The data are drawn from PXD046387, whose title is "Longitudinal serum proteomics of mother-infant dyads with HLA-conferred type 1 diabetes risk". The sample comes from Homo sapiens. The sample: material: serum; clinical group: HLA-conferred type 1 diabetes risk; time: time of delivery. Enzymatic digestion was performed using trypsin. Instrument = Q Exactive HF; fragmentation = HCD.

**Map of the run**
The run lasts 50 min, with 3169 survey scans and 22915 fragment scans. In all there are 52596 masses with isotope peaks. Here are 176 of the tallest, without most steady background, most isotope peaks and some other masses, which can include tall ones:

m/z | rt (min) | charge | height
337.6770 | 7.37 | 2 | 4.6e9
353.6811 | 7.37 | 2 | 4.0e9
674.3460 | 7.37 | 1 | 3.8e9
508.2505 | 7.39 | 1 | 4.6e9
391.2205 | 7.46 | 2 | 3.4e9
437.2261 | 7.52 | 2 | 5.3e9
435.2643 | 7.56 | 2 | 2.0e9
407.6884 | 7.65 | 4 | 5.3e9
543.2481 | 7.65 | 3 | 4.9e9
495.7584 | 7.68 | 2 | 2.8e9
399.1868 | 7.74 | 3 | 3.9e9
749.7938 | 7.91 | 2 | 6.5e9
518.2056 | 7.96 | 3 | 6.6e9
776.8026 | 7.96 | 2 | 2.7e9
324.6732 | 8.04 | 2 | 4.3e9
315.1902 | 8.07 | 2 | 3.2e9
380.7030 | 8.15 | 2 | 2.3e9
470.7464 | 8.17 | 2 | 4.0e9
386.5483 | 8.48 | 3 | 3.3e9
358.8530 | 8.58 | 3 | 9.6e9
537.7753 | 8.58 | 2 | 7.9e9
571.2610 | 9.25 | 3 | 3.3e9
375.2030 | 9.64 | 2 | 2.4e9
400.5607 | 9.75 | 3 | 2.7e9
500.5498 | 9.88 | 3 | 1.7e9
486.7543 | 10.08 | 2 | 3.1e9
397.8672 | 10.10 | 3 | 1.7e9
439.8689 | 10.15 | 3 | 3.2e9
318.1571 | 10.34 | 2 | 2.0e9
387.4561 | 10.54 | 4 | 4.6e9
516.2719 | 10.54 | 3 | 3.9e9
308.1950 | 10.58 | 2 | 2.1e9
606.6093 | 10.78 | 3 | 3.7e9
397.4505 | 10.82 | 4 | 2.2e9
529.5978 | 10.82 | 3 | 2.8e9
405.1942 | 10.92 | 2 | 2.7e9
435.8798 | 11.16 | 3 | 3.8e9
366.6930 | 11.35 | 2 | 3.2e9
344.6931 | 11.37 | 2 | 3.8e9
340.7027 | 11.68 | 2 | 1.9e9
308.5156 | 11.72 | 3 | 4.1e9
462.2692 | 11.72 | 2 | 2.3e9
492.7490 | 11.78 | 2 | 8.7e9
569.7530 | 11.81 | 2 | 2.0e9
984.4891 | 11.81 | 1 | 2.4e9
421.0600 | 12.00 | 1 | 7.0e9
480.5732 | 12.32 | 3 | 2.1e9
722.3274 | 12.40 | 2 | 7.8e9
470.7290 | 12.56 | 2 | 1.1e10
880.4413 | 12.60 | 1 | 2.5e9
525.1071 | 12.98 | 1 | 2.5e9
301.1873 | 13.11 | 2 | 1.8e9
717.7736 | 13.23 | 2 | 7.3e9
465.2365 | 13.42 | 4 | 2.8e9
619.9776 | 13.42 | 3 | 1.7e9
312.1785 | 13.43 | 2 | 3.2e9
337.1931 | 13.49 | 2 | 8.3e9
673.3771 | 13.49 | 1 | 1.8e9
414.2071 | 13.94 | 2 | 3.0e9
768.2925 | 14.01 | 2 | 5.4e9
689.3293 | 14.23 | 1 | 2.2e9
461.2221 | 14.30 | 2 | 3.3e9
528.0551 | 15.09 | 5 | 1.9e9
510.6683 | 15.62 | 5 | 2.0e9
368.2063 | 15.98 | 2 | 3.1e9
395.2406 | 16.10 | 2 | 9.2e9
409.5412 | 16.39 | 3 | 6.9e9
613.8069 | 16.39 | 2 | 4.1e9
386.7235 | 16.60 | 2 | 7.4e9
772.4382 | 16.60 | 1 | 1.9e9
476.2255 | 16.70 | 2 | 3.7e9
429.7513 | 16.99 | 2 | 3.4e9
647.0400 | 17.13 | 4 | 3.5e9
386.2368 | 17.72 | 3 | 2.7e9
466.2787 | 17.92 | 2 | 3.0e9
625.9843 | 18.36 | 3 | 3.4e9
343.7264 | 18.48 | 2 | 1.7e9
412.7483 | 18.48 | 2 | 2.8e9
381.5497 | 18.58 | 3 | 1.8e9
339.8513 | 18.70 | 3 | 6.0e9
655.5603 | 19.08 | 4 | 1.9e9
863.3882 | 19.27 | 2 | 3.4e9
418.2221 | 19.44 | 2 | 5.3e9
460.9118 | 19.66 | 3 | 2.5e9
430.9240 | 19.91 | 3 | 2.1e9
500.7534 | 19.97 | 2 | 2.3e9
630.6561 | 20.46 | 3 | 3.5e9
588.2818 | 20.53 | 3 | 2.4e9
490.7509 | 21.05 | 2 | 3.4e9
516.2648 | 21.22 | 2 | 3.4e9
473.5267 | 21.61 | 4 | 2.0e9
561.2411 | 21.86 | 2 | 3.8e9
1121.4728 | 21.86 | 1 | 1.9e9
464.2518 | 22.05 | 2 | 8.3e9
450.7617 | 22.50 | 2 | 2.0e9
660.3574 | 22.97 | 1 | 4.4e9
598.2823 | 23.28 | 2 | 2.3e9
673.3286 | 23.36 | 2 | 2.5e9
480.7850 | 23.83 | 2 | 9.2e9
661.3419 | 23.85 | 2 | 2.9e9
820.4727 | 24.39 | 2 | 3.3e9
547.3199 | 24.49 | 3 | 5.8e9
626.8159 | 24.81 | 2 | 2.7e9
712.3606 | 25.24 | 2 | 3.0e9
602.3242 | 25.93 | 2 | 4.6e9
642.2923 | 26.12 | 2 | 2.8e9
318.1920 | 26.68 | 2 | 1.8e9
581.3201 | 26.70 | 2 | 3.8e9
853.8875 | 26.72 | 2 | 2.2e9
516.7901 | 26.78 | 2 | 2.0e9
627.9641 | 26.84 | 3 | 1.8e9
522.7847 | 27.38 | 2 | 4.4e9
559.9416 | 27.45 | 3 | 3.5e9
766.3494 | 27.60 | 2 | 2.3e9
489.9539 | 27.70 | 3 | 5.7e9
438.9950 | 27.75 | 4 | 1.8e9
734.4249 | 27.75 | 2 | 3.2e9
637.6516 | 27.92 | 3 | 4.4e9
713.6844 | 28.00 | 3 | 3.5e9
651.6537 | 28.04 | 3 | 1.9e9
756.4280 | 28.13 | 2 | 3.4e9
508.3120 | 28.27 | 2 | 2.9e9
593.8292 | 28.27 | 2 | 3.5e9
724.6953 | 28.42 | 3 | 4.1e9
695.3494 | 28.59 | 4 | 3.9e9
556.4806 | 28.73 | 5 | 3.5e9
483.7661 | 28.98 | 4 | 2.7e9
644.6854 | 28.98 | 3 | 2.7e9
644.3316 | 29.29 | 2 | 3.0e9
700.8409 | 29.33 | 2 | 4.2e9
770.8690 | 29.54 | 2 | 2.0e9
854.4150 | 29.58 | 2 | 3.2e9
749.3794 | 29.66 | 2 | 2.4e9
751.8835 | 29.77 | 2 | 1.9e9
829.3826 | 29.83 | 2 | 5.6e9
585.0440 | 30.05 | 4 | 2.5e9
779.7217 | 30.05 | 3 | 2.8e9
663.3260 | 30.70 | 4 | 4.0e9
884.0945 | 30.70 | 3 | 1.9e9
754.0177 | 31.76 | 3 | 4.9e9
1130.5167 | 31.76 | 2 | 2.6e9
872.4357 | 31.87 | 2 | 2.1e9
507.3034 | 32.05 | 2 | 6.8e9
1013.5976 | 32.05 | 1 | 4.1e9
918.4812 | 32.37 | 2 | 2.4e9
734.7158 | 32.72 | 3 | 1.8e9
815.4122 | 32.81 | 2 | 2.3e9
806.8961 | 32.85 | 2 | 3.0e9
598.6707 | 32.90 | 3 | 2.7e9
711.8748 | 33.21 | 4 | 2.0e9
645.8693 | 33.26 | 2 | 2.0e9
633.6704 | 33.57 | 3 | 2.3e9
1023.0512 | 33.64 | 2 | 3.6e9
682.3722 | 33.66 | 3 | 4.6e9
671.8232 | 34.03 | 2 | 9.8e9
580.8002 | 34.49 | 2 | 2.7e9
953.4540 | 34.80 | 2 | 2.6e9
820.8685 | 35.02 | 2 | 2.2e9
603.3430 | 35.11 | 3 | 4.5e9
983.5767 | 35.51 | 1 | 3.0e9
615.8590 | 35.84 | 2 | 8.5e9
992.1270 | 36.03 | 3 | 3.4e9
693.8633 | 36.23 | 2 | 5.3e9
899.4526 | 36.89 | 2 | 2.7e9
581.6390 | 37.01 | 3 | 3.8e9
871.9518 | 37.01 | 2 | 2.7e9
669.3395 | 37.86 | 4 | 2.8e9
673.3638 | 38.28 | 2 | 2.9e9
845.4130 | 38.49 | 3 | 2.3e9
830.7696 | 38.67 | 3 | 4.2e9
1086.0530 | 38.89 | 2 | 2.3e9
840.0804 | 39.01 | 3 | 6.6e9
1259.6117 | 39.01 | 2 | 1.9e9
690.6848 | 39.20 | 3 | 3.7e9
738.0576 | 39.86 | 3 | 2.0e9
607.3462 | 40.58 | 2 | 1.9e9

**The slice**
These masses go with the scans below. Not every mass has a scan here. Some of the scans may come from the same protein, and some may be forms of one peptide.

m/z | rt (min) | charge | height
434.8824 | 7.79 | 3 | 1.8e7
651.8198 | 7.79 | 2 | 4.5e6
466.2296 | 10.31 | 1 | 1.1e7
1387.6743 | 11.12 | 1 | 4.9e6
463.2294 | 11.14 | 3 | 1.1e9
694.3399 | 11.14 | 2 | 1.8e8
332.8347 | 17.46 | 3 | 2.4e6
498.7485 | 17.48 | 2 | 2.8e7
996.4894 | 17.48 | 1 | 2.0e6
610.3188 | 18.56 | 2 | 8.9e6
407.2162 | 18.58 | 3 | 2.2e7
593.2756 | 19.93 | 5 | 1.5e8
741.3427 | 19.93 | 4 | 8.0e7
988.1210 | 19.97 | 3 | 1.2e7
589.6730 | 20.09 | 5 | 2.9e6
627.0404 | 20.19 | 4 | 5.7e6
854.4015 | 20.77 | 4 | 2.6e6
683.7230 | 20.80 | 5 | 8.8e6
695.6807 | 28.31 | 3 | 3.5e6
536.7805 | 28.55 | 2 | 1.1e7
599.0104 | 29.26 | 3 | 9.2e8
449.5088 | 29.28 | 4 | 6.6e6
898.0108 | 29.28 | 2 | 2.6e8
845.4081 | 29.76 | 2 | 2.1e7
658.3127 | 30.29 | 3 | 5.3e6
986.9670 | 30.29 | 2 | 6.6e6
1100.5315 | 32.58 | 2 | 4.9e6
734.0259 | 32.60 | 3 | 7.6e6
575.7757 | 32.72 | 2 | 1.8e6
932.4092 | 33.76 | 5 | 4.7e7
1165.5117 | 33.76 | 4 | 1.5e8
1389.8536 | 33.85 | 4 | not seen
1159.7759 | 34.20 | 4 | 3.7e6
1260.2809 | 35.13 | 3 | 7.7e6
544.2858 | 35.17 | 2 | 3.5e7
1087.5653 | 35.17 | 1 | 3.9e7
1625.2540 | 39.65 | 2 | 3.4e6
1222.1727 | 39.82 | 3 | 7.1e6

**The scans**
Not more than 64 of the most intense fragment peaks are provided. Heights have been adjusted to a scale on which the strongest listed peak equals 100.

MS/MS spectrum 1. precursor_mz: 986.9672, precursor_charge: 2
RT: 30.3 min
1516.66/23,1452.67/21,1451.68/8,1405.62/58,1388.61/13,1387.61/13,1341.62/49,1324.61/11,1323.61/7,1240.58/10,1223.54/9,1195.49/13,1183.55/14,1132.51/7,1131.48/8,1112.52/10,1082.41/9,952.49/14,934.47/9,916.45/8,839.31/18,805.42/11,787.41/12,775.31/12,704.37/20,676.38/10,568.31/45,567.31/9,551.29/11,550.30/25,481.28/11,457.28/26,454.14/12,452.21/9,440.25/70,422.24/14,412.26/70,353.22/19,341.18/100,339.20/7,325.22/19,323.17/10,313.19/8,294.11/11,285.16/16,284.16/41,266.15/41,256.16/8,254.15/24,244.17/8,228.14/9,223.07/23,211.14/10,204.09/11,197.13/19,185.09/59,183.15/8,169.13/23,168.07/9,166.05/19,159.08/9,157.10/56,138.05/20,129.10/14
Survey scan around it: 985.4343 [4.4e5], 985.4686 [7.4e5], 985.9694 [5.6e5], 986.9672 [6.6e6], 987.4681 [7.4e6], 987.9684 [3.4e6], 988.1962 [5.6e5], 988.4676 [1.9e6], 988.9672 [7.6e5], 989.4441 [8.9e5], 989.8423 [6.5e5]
Assignments:
mz,ion
166.05,y1
223.07,y2
294.11,y3
454.14,y4
839.31,y7
1082.41,y9
1195.49,y10
1405.62,y12
185.09,b2
284.16,b3
341.18,b4
440.25,b5
568.31,b6
159.08,y2-64
775.31,y7-64
1131.48,y10-64
1341.62,y12-64
1387.61,y12-18
1516.66,y13-17
266.15,b3-18
323.17,b4-18
422.24,b5-18
550.30,b6-18
157.10,a2
256.16,a3
313.19,a4
412.26,a5
169.13,internal PV-28
183.15,internal PI-28
197.13,internal PV
211.14,internal PI
228.14,internal VQ
254.15,internal PVG
285.16,internal GVQ
339.20,internal QPI
353.22,internal PVGV
481.28,internal PVGVQ
567.31,internal PILNE
704.37,internal PILNEH
1388.61,y12-18 13C
Peptide call: SPVGVQPILNEHTFC(+57.02)AGM(+15.99) (prob. 99%)
Source protein: Haptoglobin (HP, P00738)

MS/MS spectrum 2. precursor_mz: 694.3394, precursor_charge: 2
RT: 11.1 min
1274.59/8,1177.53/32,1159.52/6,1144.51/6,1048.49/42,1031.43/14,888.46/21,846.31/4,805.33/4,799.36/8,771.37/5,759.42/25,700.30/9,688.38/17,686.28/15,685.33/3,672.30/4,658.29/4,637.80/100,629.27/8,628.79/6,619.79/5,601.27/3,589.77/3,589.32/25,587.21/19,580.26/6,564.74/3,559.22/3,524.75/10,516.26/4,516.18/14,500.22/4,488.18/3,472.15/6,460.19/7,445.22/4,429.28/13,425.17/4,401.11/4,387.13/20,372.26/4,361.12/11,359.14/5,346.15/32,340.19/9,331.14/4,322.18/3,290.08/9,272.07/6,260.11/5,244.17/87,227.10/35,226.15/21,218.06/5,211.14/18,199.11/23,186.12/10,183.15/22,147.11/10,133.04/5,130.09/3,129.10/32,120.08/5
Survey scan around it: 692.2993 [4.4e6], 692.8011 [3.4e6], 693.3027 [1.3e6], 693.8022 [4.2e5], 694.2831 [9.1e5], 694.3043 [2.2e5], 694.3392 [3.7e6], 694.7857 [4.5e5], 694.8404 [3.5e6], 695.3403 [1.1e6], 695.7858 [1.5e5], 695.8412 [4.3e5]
Assignments:
mz,ion
147.11,y1
244.17,y2
372.26,y3
429.28,y4
589.32,y5
688.38,y6
759.42,y7
888.46,y8
1048.49,y9
524.75,y9(2+)
1177.53,y10
1274.59,y11
637.80,y11(2+)
211.14,b2
340.19,b3
500.22,b4
700.30,b6
799.36,b7
1144.51,b10
129.10,y1-18
130.09,y1-17
226.15,y2-18
1159.52,y10-18
580.26,y10-18(2+)
628.79,y11-18(2+)
322.18,b3-18
183.15,a2
672.30,a6
771.37,a7
685.33,parent-18(2+)
186.12,internal GK
199.11,internal PE-28
218.06,internal C(+57.02)G
227.10,internal PE
260.11,internal VC(+57.02)
272.07,internal EC(+57.02)-18
290.08,internal EC(+57.02)
331.14,internal AVC(+57.02)
346.15,internal C(+57.02)GK
361.12,internal C(+57.02)EA
387.13,internal PEC(+57.02)
445.22,internal VC(+57.02)GK
460.19,internal C(+57.02)EAV
516.18,internal PEC(+57.02)E
587.21,internal PEC(+57.02)EA
686.28,internal PEC(+57.02)EAV
133.04,immonium C(cam)
Peptide call: LPEC(+57.02)EAVC(+57.02)GKPK (prob. 99%)
Source protein: Haptoglobin (HP, P00738) (or a close relative)

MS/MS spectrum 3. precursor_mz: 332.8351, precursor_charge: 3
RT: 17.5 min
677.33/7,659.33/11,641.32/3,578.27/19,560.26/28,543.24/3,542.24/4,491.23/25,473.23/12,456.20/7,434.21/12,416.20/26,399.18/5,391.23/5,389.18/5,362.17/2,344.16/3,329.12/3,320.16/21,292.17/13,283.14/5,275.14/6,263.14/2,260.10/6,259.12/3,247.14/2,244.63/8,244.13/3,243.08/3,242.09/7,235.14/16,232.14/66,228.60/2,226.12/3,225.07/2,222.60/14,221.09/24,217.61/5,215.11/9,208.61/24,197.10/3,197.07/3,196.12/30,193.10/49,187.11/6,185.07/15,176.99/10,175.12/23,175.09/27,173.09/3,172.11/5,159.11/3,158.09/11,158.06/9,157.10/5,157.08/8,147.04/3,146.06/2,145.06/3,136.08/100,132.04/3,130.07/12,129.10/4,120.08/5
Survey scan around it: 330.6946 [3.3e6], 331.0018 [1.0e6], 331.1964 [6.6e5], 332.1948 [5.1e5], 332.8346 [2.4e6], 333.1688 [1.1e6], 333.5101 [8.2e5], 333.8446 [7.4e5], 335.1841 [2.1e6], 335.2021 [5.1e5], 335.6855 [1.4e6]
Assignments:
mz,ion
175.12,y1
232.14,y2
434.21,y3
217.61,y3(2+)
491.23,y4
578.27,y5
677.33,y6
157.10,b2
320.16,b3
158.09,y1-17
215.11,y2-17
416.20,y3-18
473.23,y4-18
560.26,y5-18
659.33,y6-18
129.10,a2
292.17,a3
145.06,internal SG
159.11,internal VS-28
187.11,internal VS
193.10,internal GY-28
221.09,internal GY
226.12,internal VSG-18
235.14,internal YV-28
244.13,internal VSG
260.10,internal GW(+15.99)
263.14,internal YV
136.08,immonium Y
Peptide call: VGYVSGW(+15.99)GR (prob. 90%)
Source protein: Haptoglobin (HP, P00738)

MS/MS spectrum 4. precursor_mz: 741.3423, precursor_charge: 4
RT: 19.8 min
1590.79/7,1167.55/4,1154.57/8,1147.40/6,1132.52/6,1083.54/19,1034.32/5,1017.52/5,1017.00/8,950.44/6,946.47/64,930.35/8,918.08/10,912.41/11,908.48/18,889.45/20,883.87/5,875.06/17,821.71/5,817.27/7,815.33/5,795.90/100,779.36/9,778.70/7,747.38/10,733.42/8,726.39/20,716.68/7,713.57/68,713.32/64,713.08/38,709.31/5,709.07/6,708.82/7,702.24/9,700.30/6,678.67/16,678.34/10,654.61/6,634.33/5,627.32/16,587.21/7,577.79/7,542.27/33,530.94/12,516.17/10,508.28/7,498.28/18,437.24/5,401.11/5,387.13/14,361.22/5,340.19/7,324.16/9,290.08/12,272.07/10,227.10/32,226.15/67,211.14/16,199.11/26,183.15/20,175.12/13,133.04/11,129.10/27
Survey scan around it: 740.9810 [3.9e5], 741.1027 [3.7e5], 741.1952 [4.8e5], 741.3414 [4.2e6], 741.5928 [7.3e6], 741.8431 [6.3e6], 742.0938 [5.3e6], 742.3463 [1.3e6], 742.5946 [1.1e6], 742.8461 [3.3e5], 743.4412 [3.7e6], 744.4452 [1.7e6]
Assignments:
mz,ion
175.12,y1
361.22,y3
498.28,y4
627.32,y5
726.39,y6
889.45,y7
946.47,y8
1083.54,y9
542.27,y9(2+)
1154.57,y10
577.79,y10(2+)
634.33,y11(2+)
747.38,y13(2+)
1590.79,y14
795.90,y14(2+)
530.94,y14(3+)
908.48,y16(2+)
1017.00,y18(2+)
678.34,y18(3+)
716.68,y19(3+)
1167.55,y21(2+)
778.70,y21(3+)
821.71,y22(3+)
875.06,y23(3+)
918.08,y24(3+)
211.14,b2
340.19,b3
700.30,b6
815.33,b7
930.35,b8
1147.40,b10
183.15,a2
199.11,internal PE-28
226.15,internal PK
227.10,internal PE
272.07,internal EC(+57.02)-18
290.08,internal EC(+57.02)
324.16,internal PPE
387.13,internal PEC(+57.02)
437.24,internal PPEI
508.28,internal PPEIA
516.17,internal PEC(+57.02)E
587.21,internal PEC(+57.02)EA
702.24,internal PEC(+57.02)EAD
133.04,immonium C(cam)
678.67,y18(3+) 13C
Peptide call: LPEC(+57.02)EADDGC(+57.02)PKPPEIAHGYVEHSVR (prob. 99%)
Source protein: Haptoglobin (HP, P00738)

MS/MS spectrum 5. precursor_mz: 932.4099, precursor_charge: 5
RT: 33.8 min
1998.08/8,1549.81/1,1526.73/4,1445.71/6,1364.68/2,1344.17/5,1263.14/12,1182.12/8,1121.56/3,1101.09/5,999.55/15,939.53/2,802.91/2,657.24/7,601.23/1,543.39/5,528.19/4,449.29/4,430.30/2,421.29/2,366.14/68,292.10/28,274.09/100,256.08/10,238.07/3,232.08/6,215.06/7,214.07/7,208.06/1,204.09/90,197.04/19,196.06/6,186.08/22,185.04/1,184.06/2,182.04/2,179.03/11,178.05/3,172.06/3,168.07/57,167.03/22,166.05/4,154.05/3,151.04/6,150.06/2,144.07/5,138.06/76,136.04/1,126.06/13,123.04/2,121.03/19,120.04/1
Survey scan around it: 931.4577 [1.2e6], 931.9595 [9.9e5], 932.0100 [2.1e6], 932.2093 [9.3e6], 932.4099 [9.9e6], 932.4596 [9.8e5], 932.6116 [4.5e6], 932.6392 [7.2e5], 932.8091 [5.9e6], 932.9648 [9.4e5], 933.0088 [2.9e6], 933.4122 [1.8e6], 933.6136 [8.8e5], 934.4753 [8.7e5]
Assignments:
mz,ion
430.30,y4
543.39,y5
449.29,b4
421.29,a4
138.06,ox HexNAc fragment
144.07,ox HexNAc fragment
168.07,ox HexNAc-2H2O
186.08,ox HexNAc-H2O
204.09,ox HexNAc
274.09,ox NeuAc-H2O
292.10,ox NeuAc
366.14,ox HexHexNAc
528.19,ox Hex2HexNAc
657.24,ox HexHexNAcNeuAc
999.55,Y1(2+)
1101.09,Y2(2+)
1182.12,Y3(2+)
1263.14,Y4(2+)
1344.17,Y5(2+)
1998.08,Y1
Peptide call: VVLHPN(+2861.00)YSQVDIGLIK via the M+2 peak (prob. 90%)
Source protein: Haptoglobin (HP, P00738)

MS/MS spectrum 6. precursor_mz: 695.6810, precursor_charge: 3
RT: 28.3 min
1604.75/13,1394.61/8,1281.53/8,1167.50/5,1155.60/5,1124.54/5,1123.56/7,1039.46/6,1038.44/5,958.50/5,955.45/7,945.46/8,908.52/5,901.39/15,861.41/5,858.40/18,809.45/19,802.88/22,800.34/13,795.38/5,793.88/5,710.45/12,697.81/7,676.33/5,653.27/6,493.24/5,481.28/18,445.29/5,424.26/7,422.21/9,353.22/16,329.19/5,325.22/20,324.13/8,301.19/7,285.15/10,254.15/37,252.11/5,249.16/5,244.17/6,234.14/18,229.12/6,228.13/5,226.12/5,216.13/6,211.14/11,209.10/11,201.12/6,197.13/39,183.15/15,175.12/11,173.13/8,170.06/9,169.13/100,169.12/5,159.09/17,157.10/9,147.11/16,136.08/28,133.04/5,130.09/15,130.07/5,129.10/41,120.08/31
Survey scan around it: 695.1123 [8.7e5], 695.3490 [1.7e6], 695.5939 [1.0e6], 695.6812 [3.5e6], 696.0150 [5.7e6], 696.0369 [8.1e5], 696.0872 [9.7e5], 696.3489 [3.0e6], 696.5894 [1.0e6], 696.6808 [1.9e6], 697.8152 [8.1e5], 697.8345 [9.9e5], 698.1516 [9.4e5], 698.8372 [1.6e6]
Assignments:
mz,ion
147.11,y1
234.14,y2
422.21,y4
493.24,y5
653.27,y6
800.34,y7
901.39,y8
1038.44,y9
1167.50,y10
1281.53,y11
1394.61,y12
697.81,y12(2+)
1604.75,y14
802.88,y14(2+)
197.13,b2
254.15,b3
353.22,b4
481.28,b5
129.10,y1-18
130.09,y1-17
216.13,y2-18
793.88,y14-18(2+)
858.40,y15-17(2+)
169.13,a2
325.22,a4
157.10,internal VG
183.15,internal PI-28
211.14,internal PI
226.12,internal QP
228.13,internal VQ
285.15,internal GVQ
120.08,immonium F
133.04,immonium C(cam)
Peptide call: PVGVQPILNEHTFC(+57.02)AGMSK (prob. 99%)
Source protein: Haptoglobin (HP, P00738)

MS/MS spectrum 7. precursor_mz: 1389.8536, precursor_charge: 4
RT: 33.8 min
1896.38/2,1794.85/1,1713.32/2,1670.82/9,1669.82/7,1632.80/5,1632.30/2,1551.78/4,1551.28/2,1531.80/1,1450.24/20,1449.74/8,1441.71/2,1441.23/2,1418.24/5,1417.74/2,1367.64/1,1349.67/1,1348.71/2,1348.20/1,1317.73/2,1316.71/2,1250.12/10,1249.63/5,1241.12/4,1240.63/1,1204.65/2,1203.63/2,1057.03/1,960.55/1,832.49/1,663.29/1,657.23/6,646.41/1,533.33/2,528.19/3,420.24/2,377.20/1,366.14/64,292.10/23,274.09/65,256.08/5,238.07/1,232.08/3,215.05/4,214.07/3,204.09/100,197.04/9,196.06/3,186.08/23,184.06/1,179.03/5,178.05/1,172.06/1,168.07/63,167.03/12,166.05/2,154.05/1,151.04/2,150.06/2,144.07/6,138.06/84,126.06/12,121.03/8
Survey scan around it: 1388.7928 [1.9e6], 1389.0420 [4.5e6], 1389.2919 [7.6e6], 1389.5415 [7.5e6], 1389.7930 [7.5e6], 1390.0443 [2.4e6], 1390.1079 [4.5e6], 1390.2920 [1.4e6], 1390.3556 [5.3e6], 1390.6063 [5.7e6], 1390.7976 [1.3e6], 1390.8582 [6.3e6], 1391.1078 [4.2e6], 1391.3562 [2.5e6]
Assignments:
mz,ion
420.24,y4
533.33,y5
646.41,y6
832.49,y7
960.55,y8
1203.63,y10
1316.71,y11
138.06,ox HexNAc fragment
144.07,ox HexNAc fragment
168.07,ox HexNAc-2H2O
186.08,ox HexNAc-H2O
204.09,ox HexNAc
274.09,ox NeuAc-H2O
292.10,ox NeuAc
366.14,ox HexHexNAc
528.19,ox Hex2HexNAc
657.23,ox HexHexNAcNeuAc
1348.20,Y0(2+)
1449.74,Y1(2+)
1551.28,Y2(2+)
1632.30,Y3(2+)
1713.32,Y4(2+)
1348.71,Y0(2+) 13C
1450.24,Y1(2+) 13C
1551.78,Y2(2+) 13C
1632.80,Y3(2+) 13C
Peptide call: M(+15.99)VSHHN(+2861.00)LTTGATLINEQWLLTTAK (prob. 90%)
Source protein: Haptoglobin (HP, P00738) (or a close relative)

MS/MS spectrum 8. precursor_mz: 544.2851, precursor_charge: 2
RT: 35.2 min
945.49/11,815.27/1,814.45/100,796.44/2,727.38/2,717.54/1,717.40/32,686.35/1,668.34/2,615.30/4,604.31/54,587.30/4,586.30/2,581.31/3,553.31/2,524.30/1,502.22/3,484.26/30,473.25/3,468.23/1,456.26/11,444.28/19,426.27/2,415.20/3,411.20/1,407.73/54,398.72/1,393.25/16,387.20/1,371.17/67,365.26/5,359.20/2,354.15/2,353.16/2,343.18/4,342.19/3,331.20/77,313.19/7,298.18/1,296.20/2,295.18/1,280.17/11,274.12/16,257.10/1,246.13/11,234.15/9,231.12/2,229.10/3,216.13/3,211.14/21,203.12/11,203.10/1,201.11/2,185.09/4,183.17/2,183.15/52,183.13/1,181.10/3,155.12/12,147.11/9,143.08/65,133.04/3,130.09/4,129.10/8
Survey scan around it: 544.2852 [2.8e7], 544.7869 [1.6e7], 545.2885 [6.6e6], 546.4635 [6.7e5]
Assignments:
mz,ion
147.11,y1
234.15,y2
331.20,y3
444.28,y4
604.31,y5
717.40,y6
359.20,y6(2+)
814.45,y7
407.73,y7(2+)
945.49,y8
473.25,y8(2+)
143.08,b1
274.12,b2
371.17,b3
484.26,b4
129.10,y1-18
130.09,y1-17
216.13,y2-18
313.19,y3-18
426.27,y4-18
586.30,y5-18
796.44,y7-18
398.72,y7-18(2+)
353.16,b3-18
246.13,a2
343.18,a3
456.26,a4
183.15,internal PI-28
185.09,internal PS
201.11,internal MP-28
211.14,internal PI
229.10,internal MP
280.17,internal LPS-18
298.18,internal LPS
342.19,internal MPI
387.20,internal IC(+57.02)L
502.22,internal MPIC(+57.02)
581.31,internal PIC(+57.02)LP
668.34,internal PIC(+57.02)LPS
133.04,immonium C(cam)
Peptide call: (+43.01)-VMPIC(+57.02)LPSK (prob. 90%)
Source protein: Haptoglobin (HP, P00738) (or a close relative)

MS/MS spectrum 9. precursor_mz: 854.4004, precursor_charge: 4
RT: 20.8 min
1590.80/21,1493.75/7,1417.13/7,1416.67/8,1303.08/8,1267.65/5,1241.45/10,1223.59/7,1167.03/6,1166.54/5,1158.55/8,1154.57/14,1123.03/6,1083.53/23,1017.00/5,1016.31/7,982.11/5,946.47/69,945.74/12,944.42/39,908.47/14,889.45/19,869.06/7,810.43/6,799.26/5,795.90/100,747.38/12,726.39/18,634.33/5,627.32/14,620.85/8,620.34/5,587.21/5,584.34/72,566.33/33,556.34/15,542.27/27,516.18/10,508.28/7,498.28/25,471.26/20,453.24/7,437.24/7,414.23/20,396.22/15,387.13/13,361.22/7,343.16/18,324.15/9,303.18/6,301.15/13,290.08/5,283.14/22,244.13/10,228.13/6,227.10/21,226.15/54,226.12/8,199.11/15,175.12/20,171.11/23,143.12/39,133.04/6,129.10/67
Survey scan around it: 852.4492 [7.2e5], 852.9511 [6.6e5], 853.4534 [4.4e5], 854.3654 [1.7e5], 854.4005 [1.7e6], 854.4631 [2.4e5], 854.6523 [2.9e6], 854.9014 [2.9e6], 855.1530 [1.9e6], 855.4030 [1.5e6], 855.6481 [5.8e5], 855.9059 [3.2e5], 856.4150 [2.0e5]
Assignments:
mz,ion
175.12,y1
361.22,y3
498.28,y4
627.32,y5
726.39,y6
889.45,y7
946.47,y8
1083.53,y9
542.27,y9(2+)
1154.57,y10
1267.65,y11
634.33,y11(2+)
1493.75,y13
747.38,y13(2+)
1590.80,y14
795.90,y14(2+)
908.47,y16(2+)
1017.00,y18(2+)
1123.03,y20(2+)
1158.55,y21(2+)
1303.08,y23(2+)
869.06,y23(3+)
944.42,y25(3+)
982.11,y26(3+)
171.11,b2
228.13,b3
343.16,b4
471.26,b5
584.34,b6
810.43,b8
1166.54,b22(2+)
453.24,b5-18
566.33,b6-18
143.12,a2
556.34,a6
199.11,internal PE-28
226.15,internal PK
227.10,internal PE
244.13,internal DK
290.08,internal EC(+57.02)
301.15,internal GDK
324.15,internal PPE
387.13,internal PEC(+57.02)
414.23,internal GDKL
437.24,internal PPEI
508.28,internal PPEIA
516.18,internal PEC(+57.02)E
587.21,internal PEC(+57.02)EA
133.04,immonium C(cam)
Peptide call: AVGDKLPEC(+57.02)EAD(-18.01)DGC(+57.02)PKPPEIAHGYVEHSVR (prob. 45%); AVGDKLPEC(+57.02)EADD(-18.01)GC(+57.02)PKPPEIAHGYVEHSVR (prob. 45%)
Source protein: Haptoglobin (HP, P00738)

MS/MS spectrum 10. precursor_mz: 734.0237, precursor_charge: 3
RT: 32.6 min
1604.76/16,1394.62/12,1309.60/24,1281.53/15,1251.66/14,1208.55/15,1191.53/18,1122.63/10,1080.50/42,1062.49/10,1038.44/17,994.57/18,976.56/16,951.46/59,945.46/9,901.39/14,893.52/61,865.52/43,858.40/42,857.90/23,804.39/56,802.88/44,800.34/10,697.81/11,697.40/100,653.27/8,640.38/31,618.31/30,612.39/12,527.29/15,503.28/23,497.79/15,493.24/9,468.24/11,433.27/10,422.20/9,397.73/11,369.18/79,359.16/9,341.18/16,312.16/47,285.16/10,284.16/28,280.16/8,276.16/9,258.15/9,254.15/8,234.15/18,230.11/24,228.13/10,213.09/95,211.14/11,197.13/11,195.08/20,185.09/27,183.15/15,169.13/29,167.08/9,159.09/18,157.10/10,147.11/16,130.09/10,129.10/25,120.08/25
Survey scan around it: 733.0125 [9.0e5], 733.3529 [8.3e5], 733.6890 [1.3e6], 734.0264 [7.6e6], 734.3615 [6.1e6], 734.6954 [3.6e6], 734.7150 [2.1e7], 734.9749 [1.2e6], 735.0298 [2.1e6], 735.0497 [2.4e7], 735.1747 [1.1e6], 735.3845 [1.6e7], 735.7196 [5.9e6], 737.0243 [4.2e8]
Relative to scan 6, this peptide measures about 115.03 Da heavier. Recurring here: that scan's y7, y8, y9, y11, y12, y12(2+), y14 and y14(2+). Shifted by that mass: that scan's b2 to 312.16 (b3 here), b3 to 369.18 (b4 here), b4 to 468.24 (b5 here).
Assignments:
mz,ion
147.11,y1
234.15,y2
422.20,y4
493.24,y5
653.27,y6
800.34,y7
901.39,y8
1038.44,y9
1281.53,y11
1394.62,y12
697.81,y12(2+)
1604.76,y14
802.88,y14(2+)
213.09,b2
312.16,b3
369.18,b4
468.24,b5
129.10,y1-18
130.09,y1-17
857.90,y15-18(2+)
858.40,y15-17(2+)
195.08,b2-18
185.09,a2
284.16,a3
341.18,a4
157.10,internal VG
169.13,internal PV-28
183.15,internal PI-28
197.13,internal PV
211.14,internal PI
228.13,internal VQ
254.15,internal PVG
285.16,internal GVQ
120.08,immonium F
Peptide call: (+27.99)-SPVGVQPILNEHTFC(+57.02)AGMSK (prob. 90%)
Source protein: Haptoglobin (HP, P00738)

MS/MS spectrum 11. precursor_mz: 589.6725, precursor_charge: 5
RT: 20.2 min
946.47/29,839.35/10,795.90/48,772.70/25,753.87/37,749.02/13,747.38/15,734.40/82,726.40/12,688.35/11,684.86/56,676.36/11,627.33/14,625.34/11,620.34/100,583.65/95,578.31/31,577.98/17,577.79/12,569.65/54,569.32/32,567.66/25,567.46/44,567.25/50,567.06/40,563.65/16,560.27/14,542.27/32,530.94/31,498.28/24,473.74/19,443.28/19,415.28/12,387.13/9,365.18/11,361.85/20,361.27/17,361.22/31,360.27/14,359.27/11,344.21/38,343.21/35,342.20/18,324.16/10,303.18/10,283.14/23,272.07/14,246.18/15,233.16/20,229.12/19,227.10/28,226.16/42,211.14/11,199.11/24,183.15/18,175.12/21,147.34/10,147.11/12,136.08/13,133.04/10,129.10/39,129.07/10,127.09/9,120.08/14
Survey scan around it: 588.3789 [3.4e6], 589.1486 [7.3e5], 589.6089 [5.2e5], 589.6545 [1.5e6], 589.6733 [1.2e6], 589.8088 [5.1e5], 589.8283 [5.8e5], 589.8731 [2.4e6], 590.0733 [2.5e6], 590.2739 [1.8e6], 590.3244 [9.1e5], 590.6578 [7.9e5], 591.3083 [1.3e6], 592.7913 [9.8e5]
Assignments:
mz,ion
175.12,y1
361.22,y3
498.28,y4
627.33,y5
946.47,y8
473.74,y8(2+)
542.27,y9(2+)
361.85,y9(3+)
577.79,y10(2+)
747.38,y13(2+)
795.90,y14(2+)
530.94,y14(3+)
749.02,y20(3+)
772.70,y21(3+)
567.06,y25(5+)
211.14,b2
839.35,b15(2+)
343.21,y3-18
183.15,a2
324.16,internal PPE
387.13,internal PEC(+57.02)
133.04,immonium C(cam)
136.08,immonium Y
567.25,y25(5+) 13C
567.46,y25(5+) 13C2
567.66,y25(5+) 13C3
Peptide call: LPEC(+57.02)EAD(-18.01)DGC(+57.02)PKPPEIAHGYVEHSVR (prob. 30%); LPEC(+57.02)EADD(-18.01)GC(+57.02)PKPPEIAHGYVEHSVR (prob. 30%); LPE(-18.01)C(+57.02)EADDGC(+57.02)PKPPEIAHGYVEHSVR (prob. 10%); LPEC(+57.02)E(-18.01)ADDGC(+57.02)PKPPEIAHGYVEHSVR (prob. 10%)
Source protein: Haptoglobin (HP, P00738)

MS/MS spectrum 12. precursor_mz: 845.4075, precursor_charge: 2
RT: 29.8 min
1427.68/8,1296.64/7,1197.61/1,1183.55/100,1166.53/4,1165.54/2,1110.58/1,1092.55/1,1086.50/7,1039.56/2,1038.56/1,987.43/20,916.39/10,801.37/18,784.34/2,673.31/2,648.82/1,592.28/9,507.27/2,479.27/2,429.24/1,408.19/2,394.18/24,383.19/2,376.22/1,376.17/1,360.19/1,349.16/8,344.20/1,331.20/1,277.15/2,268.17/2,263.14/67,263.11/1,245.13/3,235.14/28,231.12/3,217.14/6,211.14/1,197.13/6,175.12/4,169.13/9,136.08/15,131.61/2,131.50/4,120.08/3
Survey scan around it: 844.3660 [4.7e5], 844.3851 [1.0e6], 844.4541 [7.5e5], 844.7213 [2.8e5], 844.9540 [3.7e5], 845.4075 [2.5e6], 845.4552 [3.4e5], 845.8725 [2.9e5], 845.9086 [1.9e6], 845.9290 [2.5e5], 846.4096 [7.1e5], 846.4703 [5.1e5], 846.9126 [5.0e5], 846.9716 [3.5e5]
Assignments:
mz,ion
175.12,y1
673.31,y5
801.37,y6
916.39,y7
987.43,y8
1086.50,y9
1183.55,y10
592.28,y10(2+)
1296.64,y11
648.82,y11(2+)
1427.68,y12
263.14,b2
394.18,b3
507.27,b4
784.34,y6-17
1165.54,y10-18
1166.53,y10-17
376.17,b3-18
235.14,a2
479.27,a4
169.13,internal PV-28
197.13,internal PV
211.14,internal LP
217.14,internal ML-28
231.12,internal VM
245.13,internal ML
268.17,internal PVA
344.20,internal VML
383.19,internal PVAD
136.08,immonium Y
Peptide call: YVMLPVADQD(-18.01)QC(+57.02)IR (prob. 85%)
Source protein: Haptoglobin (HP, P00738)

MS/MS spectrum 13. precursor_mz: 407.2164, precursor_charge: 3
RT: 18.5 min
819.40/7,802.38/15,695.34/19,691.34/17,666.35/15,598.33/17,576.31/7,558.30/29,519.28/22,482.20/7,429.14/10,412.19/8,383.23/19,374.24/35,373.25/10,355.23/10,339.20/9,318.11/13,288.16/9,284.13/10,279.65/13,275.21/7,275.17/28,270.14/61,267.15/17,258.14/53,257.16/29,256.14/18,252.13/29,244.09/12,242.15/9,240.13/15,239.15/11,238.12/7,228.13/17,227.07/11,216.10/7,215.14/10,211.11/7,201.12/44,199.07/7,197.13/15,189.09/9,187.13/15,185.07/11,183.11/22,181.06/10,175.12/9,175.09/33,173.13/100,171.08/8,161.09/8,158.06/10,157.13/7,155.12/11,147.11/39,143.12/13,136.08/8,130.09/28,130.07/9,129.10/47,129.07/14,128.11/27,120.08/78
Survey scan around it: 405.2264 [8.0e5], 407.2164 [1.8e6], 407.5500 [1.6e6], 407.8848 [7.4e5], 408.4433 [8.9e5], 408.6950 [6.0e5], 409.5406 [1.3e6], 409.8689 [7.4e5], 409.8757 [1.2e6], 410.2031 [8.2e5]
Assignments:
mz,ion
147.11,y1
275.17,y2
374.24,y3
576.31,y4
691.34,y5
819.40,y6
201.12,b2
288.16,b3
129.10,y1-18
130.09,y1-17
257.16,y2-18
258.14,y2-17
558.30,y4-18
802.38,y6-17
183.11,b2-18
270.14,b3-18
383.23,b4-18
173.13,a2
Peptide call: VTSIQDW(+15.99)VQK (prob. 90%)
Source protein: Haptoglobin (HP, P00738)

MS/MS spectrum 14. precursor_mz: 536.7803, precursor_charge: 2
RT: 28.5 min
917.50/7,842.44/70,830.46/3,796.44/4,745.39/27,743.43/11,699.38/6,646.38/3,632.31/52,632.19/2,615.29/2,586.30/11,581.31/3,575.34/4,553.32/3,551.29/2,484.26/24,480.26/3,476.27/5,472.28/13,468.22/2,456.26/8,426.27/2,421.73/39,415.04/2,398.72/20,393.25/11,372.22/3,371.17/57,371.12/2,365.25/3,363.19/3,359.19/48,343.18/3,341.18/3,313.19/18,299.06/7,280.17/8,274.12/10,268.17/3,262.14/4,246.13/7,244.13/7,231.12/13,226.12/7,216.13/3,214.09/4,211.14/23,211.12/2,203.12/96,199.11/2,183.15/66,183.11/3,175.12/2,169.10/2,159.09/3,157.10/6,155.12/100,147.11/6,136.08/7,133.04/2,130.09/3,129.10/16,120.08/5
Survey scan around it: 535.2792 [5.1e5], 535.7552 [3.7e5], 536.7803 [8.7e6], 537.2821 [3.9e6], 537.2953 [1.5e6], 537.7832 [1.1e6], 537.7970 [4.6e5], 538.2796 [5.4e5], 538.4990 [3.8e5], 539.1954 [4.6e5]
Assignments:
mz,ion
147.11,y1
262.14,y2
359.19,y3
472.28,y4
632.31,y5
745.39,y6
842.44,y7
421.73,y7(2+)
231.12,b2
129.10,y1-18
130.09,y1-17
244.13,y2-18
341.18,y3-18
203.12,a2
183.15,internal PI-28
211.14,internal PI
246.13,internal IC(+57.02)-28
274.12,internal IC(+57.02)
371.17,internal PIC(+57.02)
484.26,internal PIC(+57.02)L
581.31,internal PIC(+57.02)LP
133.04,immonium C(cam)
Peptide call: VMPIC(+57.02)LPS(+27.99)K (prob. 90%)
Source protein: Haptoglobin (HP, P00738) (or a close relative)

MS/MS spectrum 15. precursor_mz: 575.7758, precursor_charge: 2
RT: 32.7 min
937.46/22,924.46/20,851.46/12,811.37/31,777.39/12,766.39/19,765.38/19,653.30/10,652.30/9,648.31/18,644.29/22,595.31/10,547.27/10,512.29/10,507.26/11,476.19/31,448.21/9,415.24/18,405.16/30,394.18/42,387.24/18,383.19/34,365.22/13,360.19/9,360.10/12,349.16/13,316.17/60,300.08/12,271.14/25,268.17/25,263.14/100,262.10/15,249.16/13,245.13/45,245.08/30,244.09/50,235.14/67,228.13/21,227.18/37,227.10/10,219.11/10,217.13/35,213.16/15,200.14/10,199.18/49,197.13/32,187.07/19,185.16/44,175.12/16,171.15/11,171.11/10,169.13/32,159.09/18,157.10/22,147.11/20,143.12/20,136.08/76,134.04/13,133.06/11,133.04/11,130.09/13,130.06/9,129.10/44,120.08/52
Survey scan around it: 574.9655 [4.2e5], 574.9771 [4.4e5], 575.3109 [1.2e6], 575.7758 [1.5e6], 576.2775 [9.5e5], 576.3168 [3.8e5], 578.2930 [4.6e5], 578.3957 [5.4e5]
Compared with scan 12, the neutral mass is about 539.26 Da lighter. Recurring here: scan 12's b2, b3 and b4. Shifted by that mass: that scan's y5 to 134.04 (y1 here), y6 to 262.10 (y2 here), y10 to 644.29 (y6 here).
Assignments:
mz,ion
134.04,y1
262.10,y2
644.29,y6
263.14,b2
394.18,b3
507.26,b4
244.09,y2-18
245.08,y2-17
360.10,y3-17
245.13,b2-18
235.14,a2
268.17,internal PVA
383.19,internal PVAD
136.08,immonium Y
Peptide call: YVMLPVADQD (prob. 99%)
Source protein: Haptoglobin (HP, P00738)

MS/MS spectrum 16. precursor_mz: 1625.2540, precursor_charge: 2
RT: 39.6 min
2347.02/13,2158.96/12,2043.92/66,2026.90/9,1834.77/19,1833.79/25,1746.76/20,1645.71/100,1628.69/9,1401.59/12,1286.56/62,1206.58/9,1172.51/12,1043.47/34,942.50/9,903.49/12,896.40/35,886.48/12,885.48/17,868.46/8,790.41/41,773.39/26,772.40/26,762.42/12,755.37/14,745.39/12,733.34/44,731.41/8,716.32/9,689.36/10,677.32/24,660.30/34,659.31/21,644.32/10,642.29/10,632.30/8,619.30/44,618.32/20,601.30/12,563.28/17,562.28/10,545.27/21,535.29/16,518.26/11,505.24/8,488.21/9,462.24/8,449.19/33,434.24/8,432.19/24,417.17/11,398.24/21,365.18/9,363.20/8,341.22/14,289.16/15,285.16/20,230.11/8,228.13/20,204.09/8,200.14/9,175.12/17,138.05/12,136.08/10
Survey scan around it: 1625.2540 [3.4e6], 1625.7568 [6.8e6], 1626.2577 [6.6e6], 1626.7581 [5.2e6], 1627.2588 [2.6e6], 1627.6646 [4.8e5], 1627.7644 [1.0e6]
Assignments:
mz,ion
175.12,y1
289.16,y2
449.19,y3
562.28,y4
619.30,y5
733.34,y6
896.40,y7
1043.47,y8
1172.51,y9
1286.56,y10
1401.59,y11
1645.71,y13
1746.76,y14
1833.79,y15
2043.92,y17
2158.96,y18
2347.02,y20
230.11,b3
563.28,b6
677.32,b7
790.41,b8
903.49,b9
1206.58,b12
716.32,y6-17
1628.69,y13-17
2026.90,y17-17
432.19,b5-18
545.27,b6-18
659.31,b7-18
660.30,b7-17
772.40,b8-18
773.39,b8-17
885.48,b9-18
886.48,b9-17
942.50,b10-18
535.29,a6
762.42,a8
200.14,internal IN-28
228.13,internal IN
285.16,internal GIN
341.22,internal INI
398.24,internal GINI
136.08,immonium Y
Peptide call: TAGYGINILGMDPLSTPFDNEFYNGLC(+57.02)NR (prob. 99%)
Source protein: Complement component C9 (C9, P02748)

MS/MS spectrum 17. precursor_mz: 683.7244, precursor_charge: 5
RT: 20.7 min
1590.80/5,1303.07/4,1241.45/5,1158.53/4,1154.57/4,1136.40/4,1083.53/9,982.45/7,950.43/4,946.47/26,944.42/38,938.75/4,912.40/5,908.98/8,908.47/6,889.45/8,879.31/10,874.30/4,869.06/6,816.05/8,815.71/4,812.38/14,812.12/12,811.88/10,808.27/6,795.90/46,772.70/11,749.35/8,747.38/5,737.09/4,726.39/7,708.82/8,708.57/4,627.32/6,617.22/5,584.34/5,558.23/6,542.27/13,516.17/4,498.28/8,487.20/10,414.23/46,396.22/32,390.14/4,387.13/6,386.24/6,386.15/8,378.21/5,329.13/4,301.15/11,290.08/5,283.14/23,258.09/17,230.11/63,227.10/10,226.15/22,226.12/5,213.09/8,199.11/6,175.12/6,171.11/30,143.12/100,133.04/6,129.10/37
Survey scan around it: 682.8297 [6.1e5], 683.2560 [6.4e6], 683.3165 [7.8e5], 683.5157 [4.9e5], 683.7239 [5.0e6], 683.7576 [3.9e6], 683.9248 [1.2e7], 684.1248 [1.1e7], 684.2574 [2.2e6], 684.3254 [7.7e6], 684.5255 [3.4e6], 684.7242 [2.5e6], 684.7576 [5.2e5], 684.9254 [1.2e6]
Assignments:
mz,ion
175.12,y1
498.28,y4
627.32,y5
726.39,y6
889.45,y7
946.47,y8
1083.53,y9
542.27,y9(2+)
1154.57,y10
747.38,y13(2+)
1590.80,y14
795.90,y14(2+)
908.47,y16(2+)
1158.53,y21(2+)
772.70,y21(3+)
815.71,y22(3+)
1303.07,y23(2+)
869.06,y23(3+)
944.42,y25(3+)
171.11,b2
584.34,b6
143.12,a2
199.11,internal PE-28
226.15,internal PK
227.10,internal PE
258.09,internal C(+57.02)P
290.08,internal EC(+57.02)
301.15,internal GDK
387.13,internal PEC(+57.02)
414.23,internal GDKL
516.17,internal PEC(+57.02)E
133.04,immonium C(cam)
816.05,y22(3+) 13C
908.98,y16(2+) 13C
Peptide call: AVGDKLPEC(+57.02)EAD(-18.01)DGC(+57.02)PKPPEIAHGYVEHSVR (prob. 40%); AVGDKLPEC(+57.02)EADD(-18.01)GC(+57.02)PKPPEIAHGYVEHSVR (prob. 40%)
Source protein: Haptoglobin (HP, P00738), if the peptide is right

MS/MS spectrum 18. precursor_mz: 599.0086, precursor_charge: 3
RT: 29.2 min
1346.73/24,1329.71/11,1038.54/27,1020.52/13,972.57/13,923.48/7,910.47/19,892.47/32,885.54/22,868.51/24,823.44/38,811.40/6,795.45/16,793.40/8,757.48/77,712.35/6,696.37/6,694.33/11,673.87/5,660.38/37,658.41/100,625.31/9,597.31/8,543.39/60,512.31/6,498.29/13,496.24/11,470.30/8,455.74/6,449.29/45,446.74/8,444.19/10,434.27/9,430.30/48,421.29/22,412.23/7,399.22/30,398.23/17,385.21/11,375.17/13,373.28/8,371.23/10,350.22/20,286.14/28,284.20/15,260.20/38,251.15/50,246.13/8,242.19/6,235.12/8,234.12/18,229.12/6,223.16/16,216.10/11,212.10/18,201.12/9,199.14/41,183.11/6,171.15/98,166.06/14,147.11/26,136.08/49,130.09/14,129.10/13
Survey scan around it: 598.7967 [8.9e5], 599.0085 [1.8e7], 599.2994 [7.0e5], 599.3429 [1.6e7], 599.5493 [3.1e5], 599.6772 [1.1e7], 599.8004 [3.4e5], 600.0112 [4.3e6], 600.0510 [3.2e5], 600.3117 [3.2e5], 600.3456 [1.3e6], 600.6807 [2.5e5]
Assignments:
mz,ion
147.11,y1
260.20,y2
373.28,y3
430.30,y4
543.39,y5
658.41,y6
757.48,y7
885.54,y8
972.57,y9
1346.73,y12
673.87,y12(2+)
199.14,b2
449.29,b4
660.38,b6
823.44,b7
412.23,b7(2+)
910.47,b8
455.74,b8(2+)
1038.54,b9
129.10,y1-18
130.09,y1-17
242.19,y2-18
868.51,y8-17
434.27,y8-18(2+)
1329.71,y12-17
892.47,b8-18
446.74,b8-18(2+)
1020.52,b9-18
171.15,a2
421.29,a4
795.45,a7
201.12,internal DI-28
212.10,internal PN
216.10,internal SQ
223.16,internal LH-28
229.12,internal DI
235.12,internal HP
251.15,internal LH
284.20,internal IGL
286.14,internal DIG
350.22,internal VLH
375.17,internal PNY
385.21,internal VDIG
399.22,internal DIGL
136.08,immonium Y
Peptide call: VVLHPNYSQVDIGLIK (prob. 99%)
Source protein: Haptoglobin (HP, P00738)

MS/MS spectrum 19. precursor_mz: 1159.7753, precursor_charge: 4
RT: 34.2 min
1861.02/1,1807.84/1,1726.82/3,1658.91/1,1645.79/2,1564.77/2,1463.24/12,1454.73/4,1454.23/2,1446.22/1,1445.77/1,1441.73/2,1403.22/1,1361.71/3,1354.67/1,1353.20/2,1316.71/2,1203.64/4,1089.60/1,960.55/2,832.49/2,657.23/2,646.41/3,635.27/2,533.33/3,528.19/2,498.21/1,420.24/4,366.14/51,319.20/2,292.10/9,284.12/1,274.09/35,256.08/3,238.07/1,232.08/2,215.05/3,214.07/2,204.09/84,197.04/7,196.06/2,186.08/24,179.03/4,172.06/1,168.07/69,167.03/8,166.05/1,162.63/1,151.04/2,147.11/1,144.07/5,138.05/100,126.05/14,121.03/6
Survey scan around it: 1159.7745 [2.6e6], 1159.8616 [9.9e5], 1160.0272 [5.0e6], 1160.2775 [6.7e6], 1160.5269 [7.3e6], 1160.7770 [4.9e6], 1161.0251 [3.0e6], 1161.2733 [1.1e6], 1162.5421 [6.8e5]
Assignments: none made
Peptide call: not identified

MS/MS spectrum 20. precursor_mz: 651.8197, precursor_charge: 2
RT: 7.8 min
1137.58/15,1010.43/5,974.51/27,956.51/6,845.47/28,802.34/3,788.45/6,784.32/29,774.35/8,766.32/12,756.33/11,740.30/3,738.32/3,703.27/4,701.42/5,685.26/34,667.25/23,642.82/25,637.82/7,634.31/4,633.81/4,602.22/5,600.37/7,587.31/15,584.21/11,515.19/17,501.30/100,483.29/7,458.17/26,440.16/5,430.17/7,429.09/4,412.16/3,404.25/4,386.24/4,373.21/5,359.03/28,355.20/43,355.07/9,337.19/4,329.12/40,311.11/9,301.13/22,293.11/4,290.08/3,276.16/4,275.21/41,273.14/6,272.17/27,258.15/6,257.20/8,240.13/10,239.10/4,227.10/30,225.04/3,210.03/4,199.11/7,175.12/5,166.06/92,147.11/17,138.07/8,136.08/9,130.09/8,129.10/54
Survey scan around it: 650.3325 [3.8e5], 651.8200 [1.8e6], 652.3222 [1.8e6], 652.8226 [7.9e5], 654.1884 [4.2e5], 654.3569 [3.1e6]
Assignments:
mz,ion
147.11,y1
275.21,y2
404.25,y3
501.30,y4
600.37,y5
701.42,y6
788.45,y7
845.47,y8
974.51,y9
1137.58,y10
166.06,b1
329.12,b2
458.17,b3
515.19,b4
602.22,b5
703.27,b6
802.34,b7
129.10,y1-18
130.09,y1-17
257.20,y2-18
386.24,y3-18
483.29,y4-18
956.51,y9-18
311.11,b2-18
440.16,b3-18
584.21,b5-18
685.26,b6-18
784.32,b7-18
1010.43,b9-18
138.07,a1
301.13,a2
430.17,a3
642.82,parent-18(2+)
199.11,internal PE-28
227.10,internal PE
240.13,internal EK-18
258.15,internal EK
293.11,internal YE
337.19,internal PEK-18
355.20,internal PEK
136.08,immonium Y
Peptide call: (+27.99)-HYEGSTVPEKK (prob. 90%)
Source protein: Haptoglobin (HP, P00738)

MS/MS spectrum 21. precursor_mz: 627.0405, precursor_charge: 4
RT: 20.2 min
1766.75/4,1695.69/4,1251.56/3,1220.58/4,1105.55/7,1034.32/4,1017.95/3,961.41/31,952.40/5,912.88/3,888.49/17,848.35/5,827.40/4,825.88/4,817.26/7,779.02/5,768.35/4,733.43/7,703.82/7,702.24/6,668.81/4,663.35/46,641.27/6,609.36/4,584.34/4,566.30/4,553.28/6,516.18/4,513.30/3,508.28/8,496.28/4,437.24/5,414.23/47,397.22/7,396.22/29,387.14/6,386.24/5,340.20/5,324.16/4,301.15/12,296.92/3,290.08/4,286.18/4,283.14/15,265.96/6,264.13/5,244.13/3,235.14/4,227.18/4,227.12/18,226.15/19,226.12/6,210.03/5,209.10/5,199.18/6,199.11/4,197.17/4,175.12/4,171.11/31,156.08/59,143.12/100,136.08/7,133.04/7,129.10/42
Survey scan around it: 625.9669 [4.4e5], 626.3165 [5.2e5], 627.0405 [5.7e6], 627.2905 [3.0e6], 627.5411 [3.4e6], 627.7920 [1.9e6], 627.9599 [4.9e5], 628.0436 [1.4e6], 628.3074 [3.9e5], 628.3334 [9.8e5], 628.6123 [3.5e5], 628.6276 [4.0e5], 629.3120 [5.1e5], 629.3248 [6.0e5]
Assignments:
mz,ion
156.08,y1
227.12,y2
340.20,y3
566.30,y5
663.35,y6
396.22,y7(2+)
888.49,y8
1105.55,y10
553.28,y10(2+)
1220.58,y11
703.82,y13(2+)
768.35,y14(2+)
1695.69,y15
848.35,y15(2+)
912.88,y16(2+)
961.41,y17(2+)
641.27,y17(3+)
1017.95,y18(2+)
779.02,y21(3+)
171.11,b2
584.34,b6
209.10,y2-18
226.12,y4-18(2+)
952.40,y17-18(2+)
143.12,a2
226.15,internal PK
244.13,internal DK
290.08,internal EC(+57.02)
301.15,internal GDK
324.16,internal PPE
387.14,internal PEC(+57.02)
414.23,internal GDKL
437.24,internal PPEI
508.28,internal PPEIA
516.18,internal PEC(+57.02)E
702.24,internal PEC(+57.02)EAD
133.04,immonium C(cam)
Peptide call: AVGDKLPEC(+57.02)EADDGC(+57.02)PKPPEIAH (prob. 99%)
Source protein: Haptoglobin (HP, P00738)

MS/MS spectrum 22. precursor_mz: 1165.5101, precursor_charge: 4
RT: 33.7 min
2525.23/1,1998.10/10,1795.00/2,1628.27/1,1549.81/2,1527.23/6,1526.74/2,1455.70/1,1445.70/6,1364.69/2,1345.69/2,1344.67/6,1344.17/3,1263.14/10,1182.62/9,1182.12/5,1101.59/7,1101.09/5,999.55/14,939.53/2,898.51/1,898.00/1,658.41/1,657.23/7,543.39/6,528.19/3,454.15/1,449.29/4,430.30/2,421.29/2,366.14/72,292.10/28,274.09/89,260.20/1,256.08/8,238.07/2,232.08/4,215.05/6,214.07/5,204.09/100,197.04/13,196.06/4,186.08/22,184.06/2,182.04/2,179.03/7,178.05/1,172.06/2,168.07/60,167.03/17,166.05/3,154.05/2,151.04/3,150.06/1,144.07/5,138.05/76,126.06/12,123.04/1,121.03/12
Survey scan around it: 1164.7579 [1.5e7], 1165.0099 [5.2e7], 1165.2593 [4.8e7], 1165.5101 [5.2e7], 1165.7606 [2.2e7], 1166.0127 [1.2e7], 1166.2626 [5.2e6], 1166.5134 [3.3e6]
Assignments:
mz,ion
260.20,y2
430.30,y4
543.39,y5
658.41,y6
449.29,b4
421.29,a4
138.05,ox HexNAc fragment
144.07,ox HexNAc fragment
168.07,ox HexNAc-2H2O
186.08,ox HexNAc-H2O
204.09,ox HexNAc
366.14,ox HexHexNAc
528.19,ox Hex2HexNAc
898.00,Y0(2+)
999.55,Y1(2+)
1101.09,Y2(2+)
1182.12,Y3(2+)
1263.14,Y4(2+)
1344.17,Y5(2+)
1795.00,Y0
1998.10,Y1
898.51,Y0(2+) 13C
1101.59,Y2(2+) 13C
1182.62,Y3(2+) 13C
1344.67,Y5(2+) 13C
Peptide call: VVLHPNYSQVDIGLIK plus an N-glycan near 2864 Da; its composition is open (prob. 90%)
Source protein: Haptoglobin (HP, P00738)

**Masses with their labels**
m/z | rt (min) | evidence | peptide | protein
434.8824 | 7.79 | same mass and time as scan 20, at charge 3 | (+27.99)-HYEGSTVPEKK | HP
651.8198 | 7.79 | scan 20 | (+27.99)-HYEGSTVPEKK | HP
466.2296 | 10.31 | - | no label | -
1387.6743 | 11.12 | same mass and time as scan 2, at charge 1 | LPEC(+57.02)EAVC(+57.02)GKPK | HP (or a close relative)
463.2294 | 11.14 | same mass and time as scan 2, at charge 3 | LPEC(+57.02)EAVC(+57.02)GKPK | HP (or a close relative)
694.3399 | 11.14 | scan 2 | LPEC(+57.02)EAVC(+57.02)GKPK | HP (or a close relative)
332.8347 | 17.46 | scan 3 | VGYVSGW(+15.99)GR | HP
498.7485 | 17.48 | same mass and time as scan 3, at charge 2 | VGYVSGW(+15.99)GR | HP
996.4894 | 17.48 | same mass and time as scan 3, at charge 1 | VGYVSGW(+15.99)GR | HP
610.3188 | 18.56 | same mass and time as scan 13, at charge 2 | VTSIQDW(+15.99)VQK | HP
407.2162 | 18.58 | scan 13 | VTSIQDW(+15.99)VQK | HP
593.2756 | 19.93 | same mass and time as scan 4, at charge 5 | LPEC(+57.02)EADDGC(+57.02)PKPPEIAHGYVEHSVR | HP
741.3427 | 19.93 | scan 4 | LPEC(+57.02)EADDGC(+57.02)PKPPEIAHGYVEHSVR | HP
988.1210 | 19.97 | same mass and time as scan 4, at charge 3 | LPEC(+57.02)EADDGC(+57.02)PKPPEIAHGYVEHSVR | HP
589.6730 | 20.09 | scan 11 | LPEC(+57.02)EAD(-18.01)DGC(+57.02)PKPPEIAHGYVEHSVR (site uncertain) | HP
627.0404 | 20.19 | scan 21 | AVGDKLPEC(+57.02)EADDGC(+57.02)PKPPEIAH | HP
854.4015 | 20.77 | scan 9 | AVGDKLPEC(+57.02)EAD(-18.01)DGC(+57.02)PKPPEIAHGYVEHSVR (site uncertain) | HP
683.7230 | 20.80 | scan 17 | AVGDKLPEC(+57.02)EAD(-18.01)DGC(+57.02)PKPPEIAHGYVEHSVR (only a guess) | HP, if the peptide is right
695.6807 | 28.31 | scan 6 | PVGVQPILNEHTFC(+57.02)AGMSK | HP
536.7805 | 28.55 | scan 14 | VMPIC(+57.02)LPS(+27.99)K | HP (or a close relative)
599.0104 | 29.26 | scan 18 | VVLHPNYSQVDIGLIK | HP
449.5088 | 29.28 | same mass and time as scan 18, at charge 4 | VVLHPNYSQVDIGLIK | HP
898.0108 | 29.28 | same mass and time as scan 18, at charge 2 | VVLHPNYSQVDIGLIK | HP
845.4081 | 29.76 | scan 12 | YVMLPVADQD(-18.01)QC(+57.02)IR | HP
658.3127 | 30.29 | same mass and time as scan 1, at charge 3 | SPVGVQPILNEHTFC(+57.02)AGM(+15.99) | HP
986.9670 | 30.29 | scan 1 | SPVGVQPILNEHTFC(+57.02)AGM(+15.99) | HP
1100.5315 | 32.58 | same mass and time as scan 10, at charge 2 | (+27.99)-SPVGVQPILNEHTFC(+57.02)AGMSK | HP
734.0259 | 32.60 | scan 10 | (+27.99)-SPVGVQPILNEHTFC(+57.02)AGMSK | HP
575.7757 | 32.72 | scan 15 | YVMLPVADQD | HP
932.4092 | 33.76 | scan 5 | VVLHPN(+2861.00)YSQVDIGLIK via the M+2 peak | HP
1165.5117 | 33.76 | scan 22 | VVLHPNYSQVDIGLIK plus an N-glycan near 2864 Da; its composition is open | HP
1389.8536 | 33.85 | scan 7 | M(+15.99)VSHHN(+2861.00)LTTGATLINEQWLLTTAK | HP (or a close relative)
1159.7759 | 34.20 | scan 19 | no label | -
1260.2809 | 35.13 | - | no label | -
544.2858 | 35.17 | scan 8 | (+43.01)-VMPIC(+57.02)LPSK | HP (or a close relative)
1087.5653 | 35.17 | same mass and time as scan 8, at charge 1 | (+43.01)-VMPIC(+57.02)LPSK | HP (or a close relative)
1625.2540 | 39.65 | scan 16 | TAGYGINILGMDPLSTPFDNEFYNGLC(+57.02)NR | C9
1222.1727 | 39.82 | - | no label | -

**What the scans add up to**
- Scans 1, 2, 3, 4, 5, 6, 7, 8, 9, 10, 11, 12, 13, 14, 15, 18, 20, 21 and 22: 15 peptides of Haptoglobin (HP, P00738). These scans cover residues 78-108, 142-153, 179-202, 236-251, 262-270, 278-286, 298-322, 326-345 and 392-401 of its 406 residues. 3 of the peptides could also come from a close relative. Scan 17 may belong here too.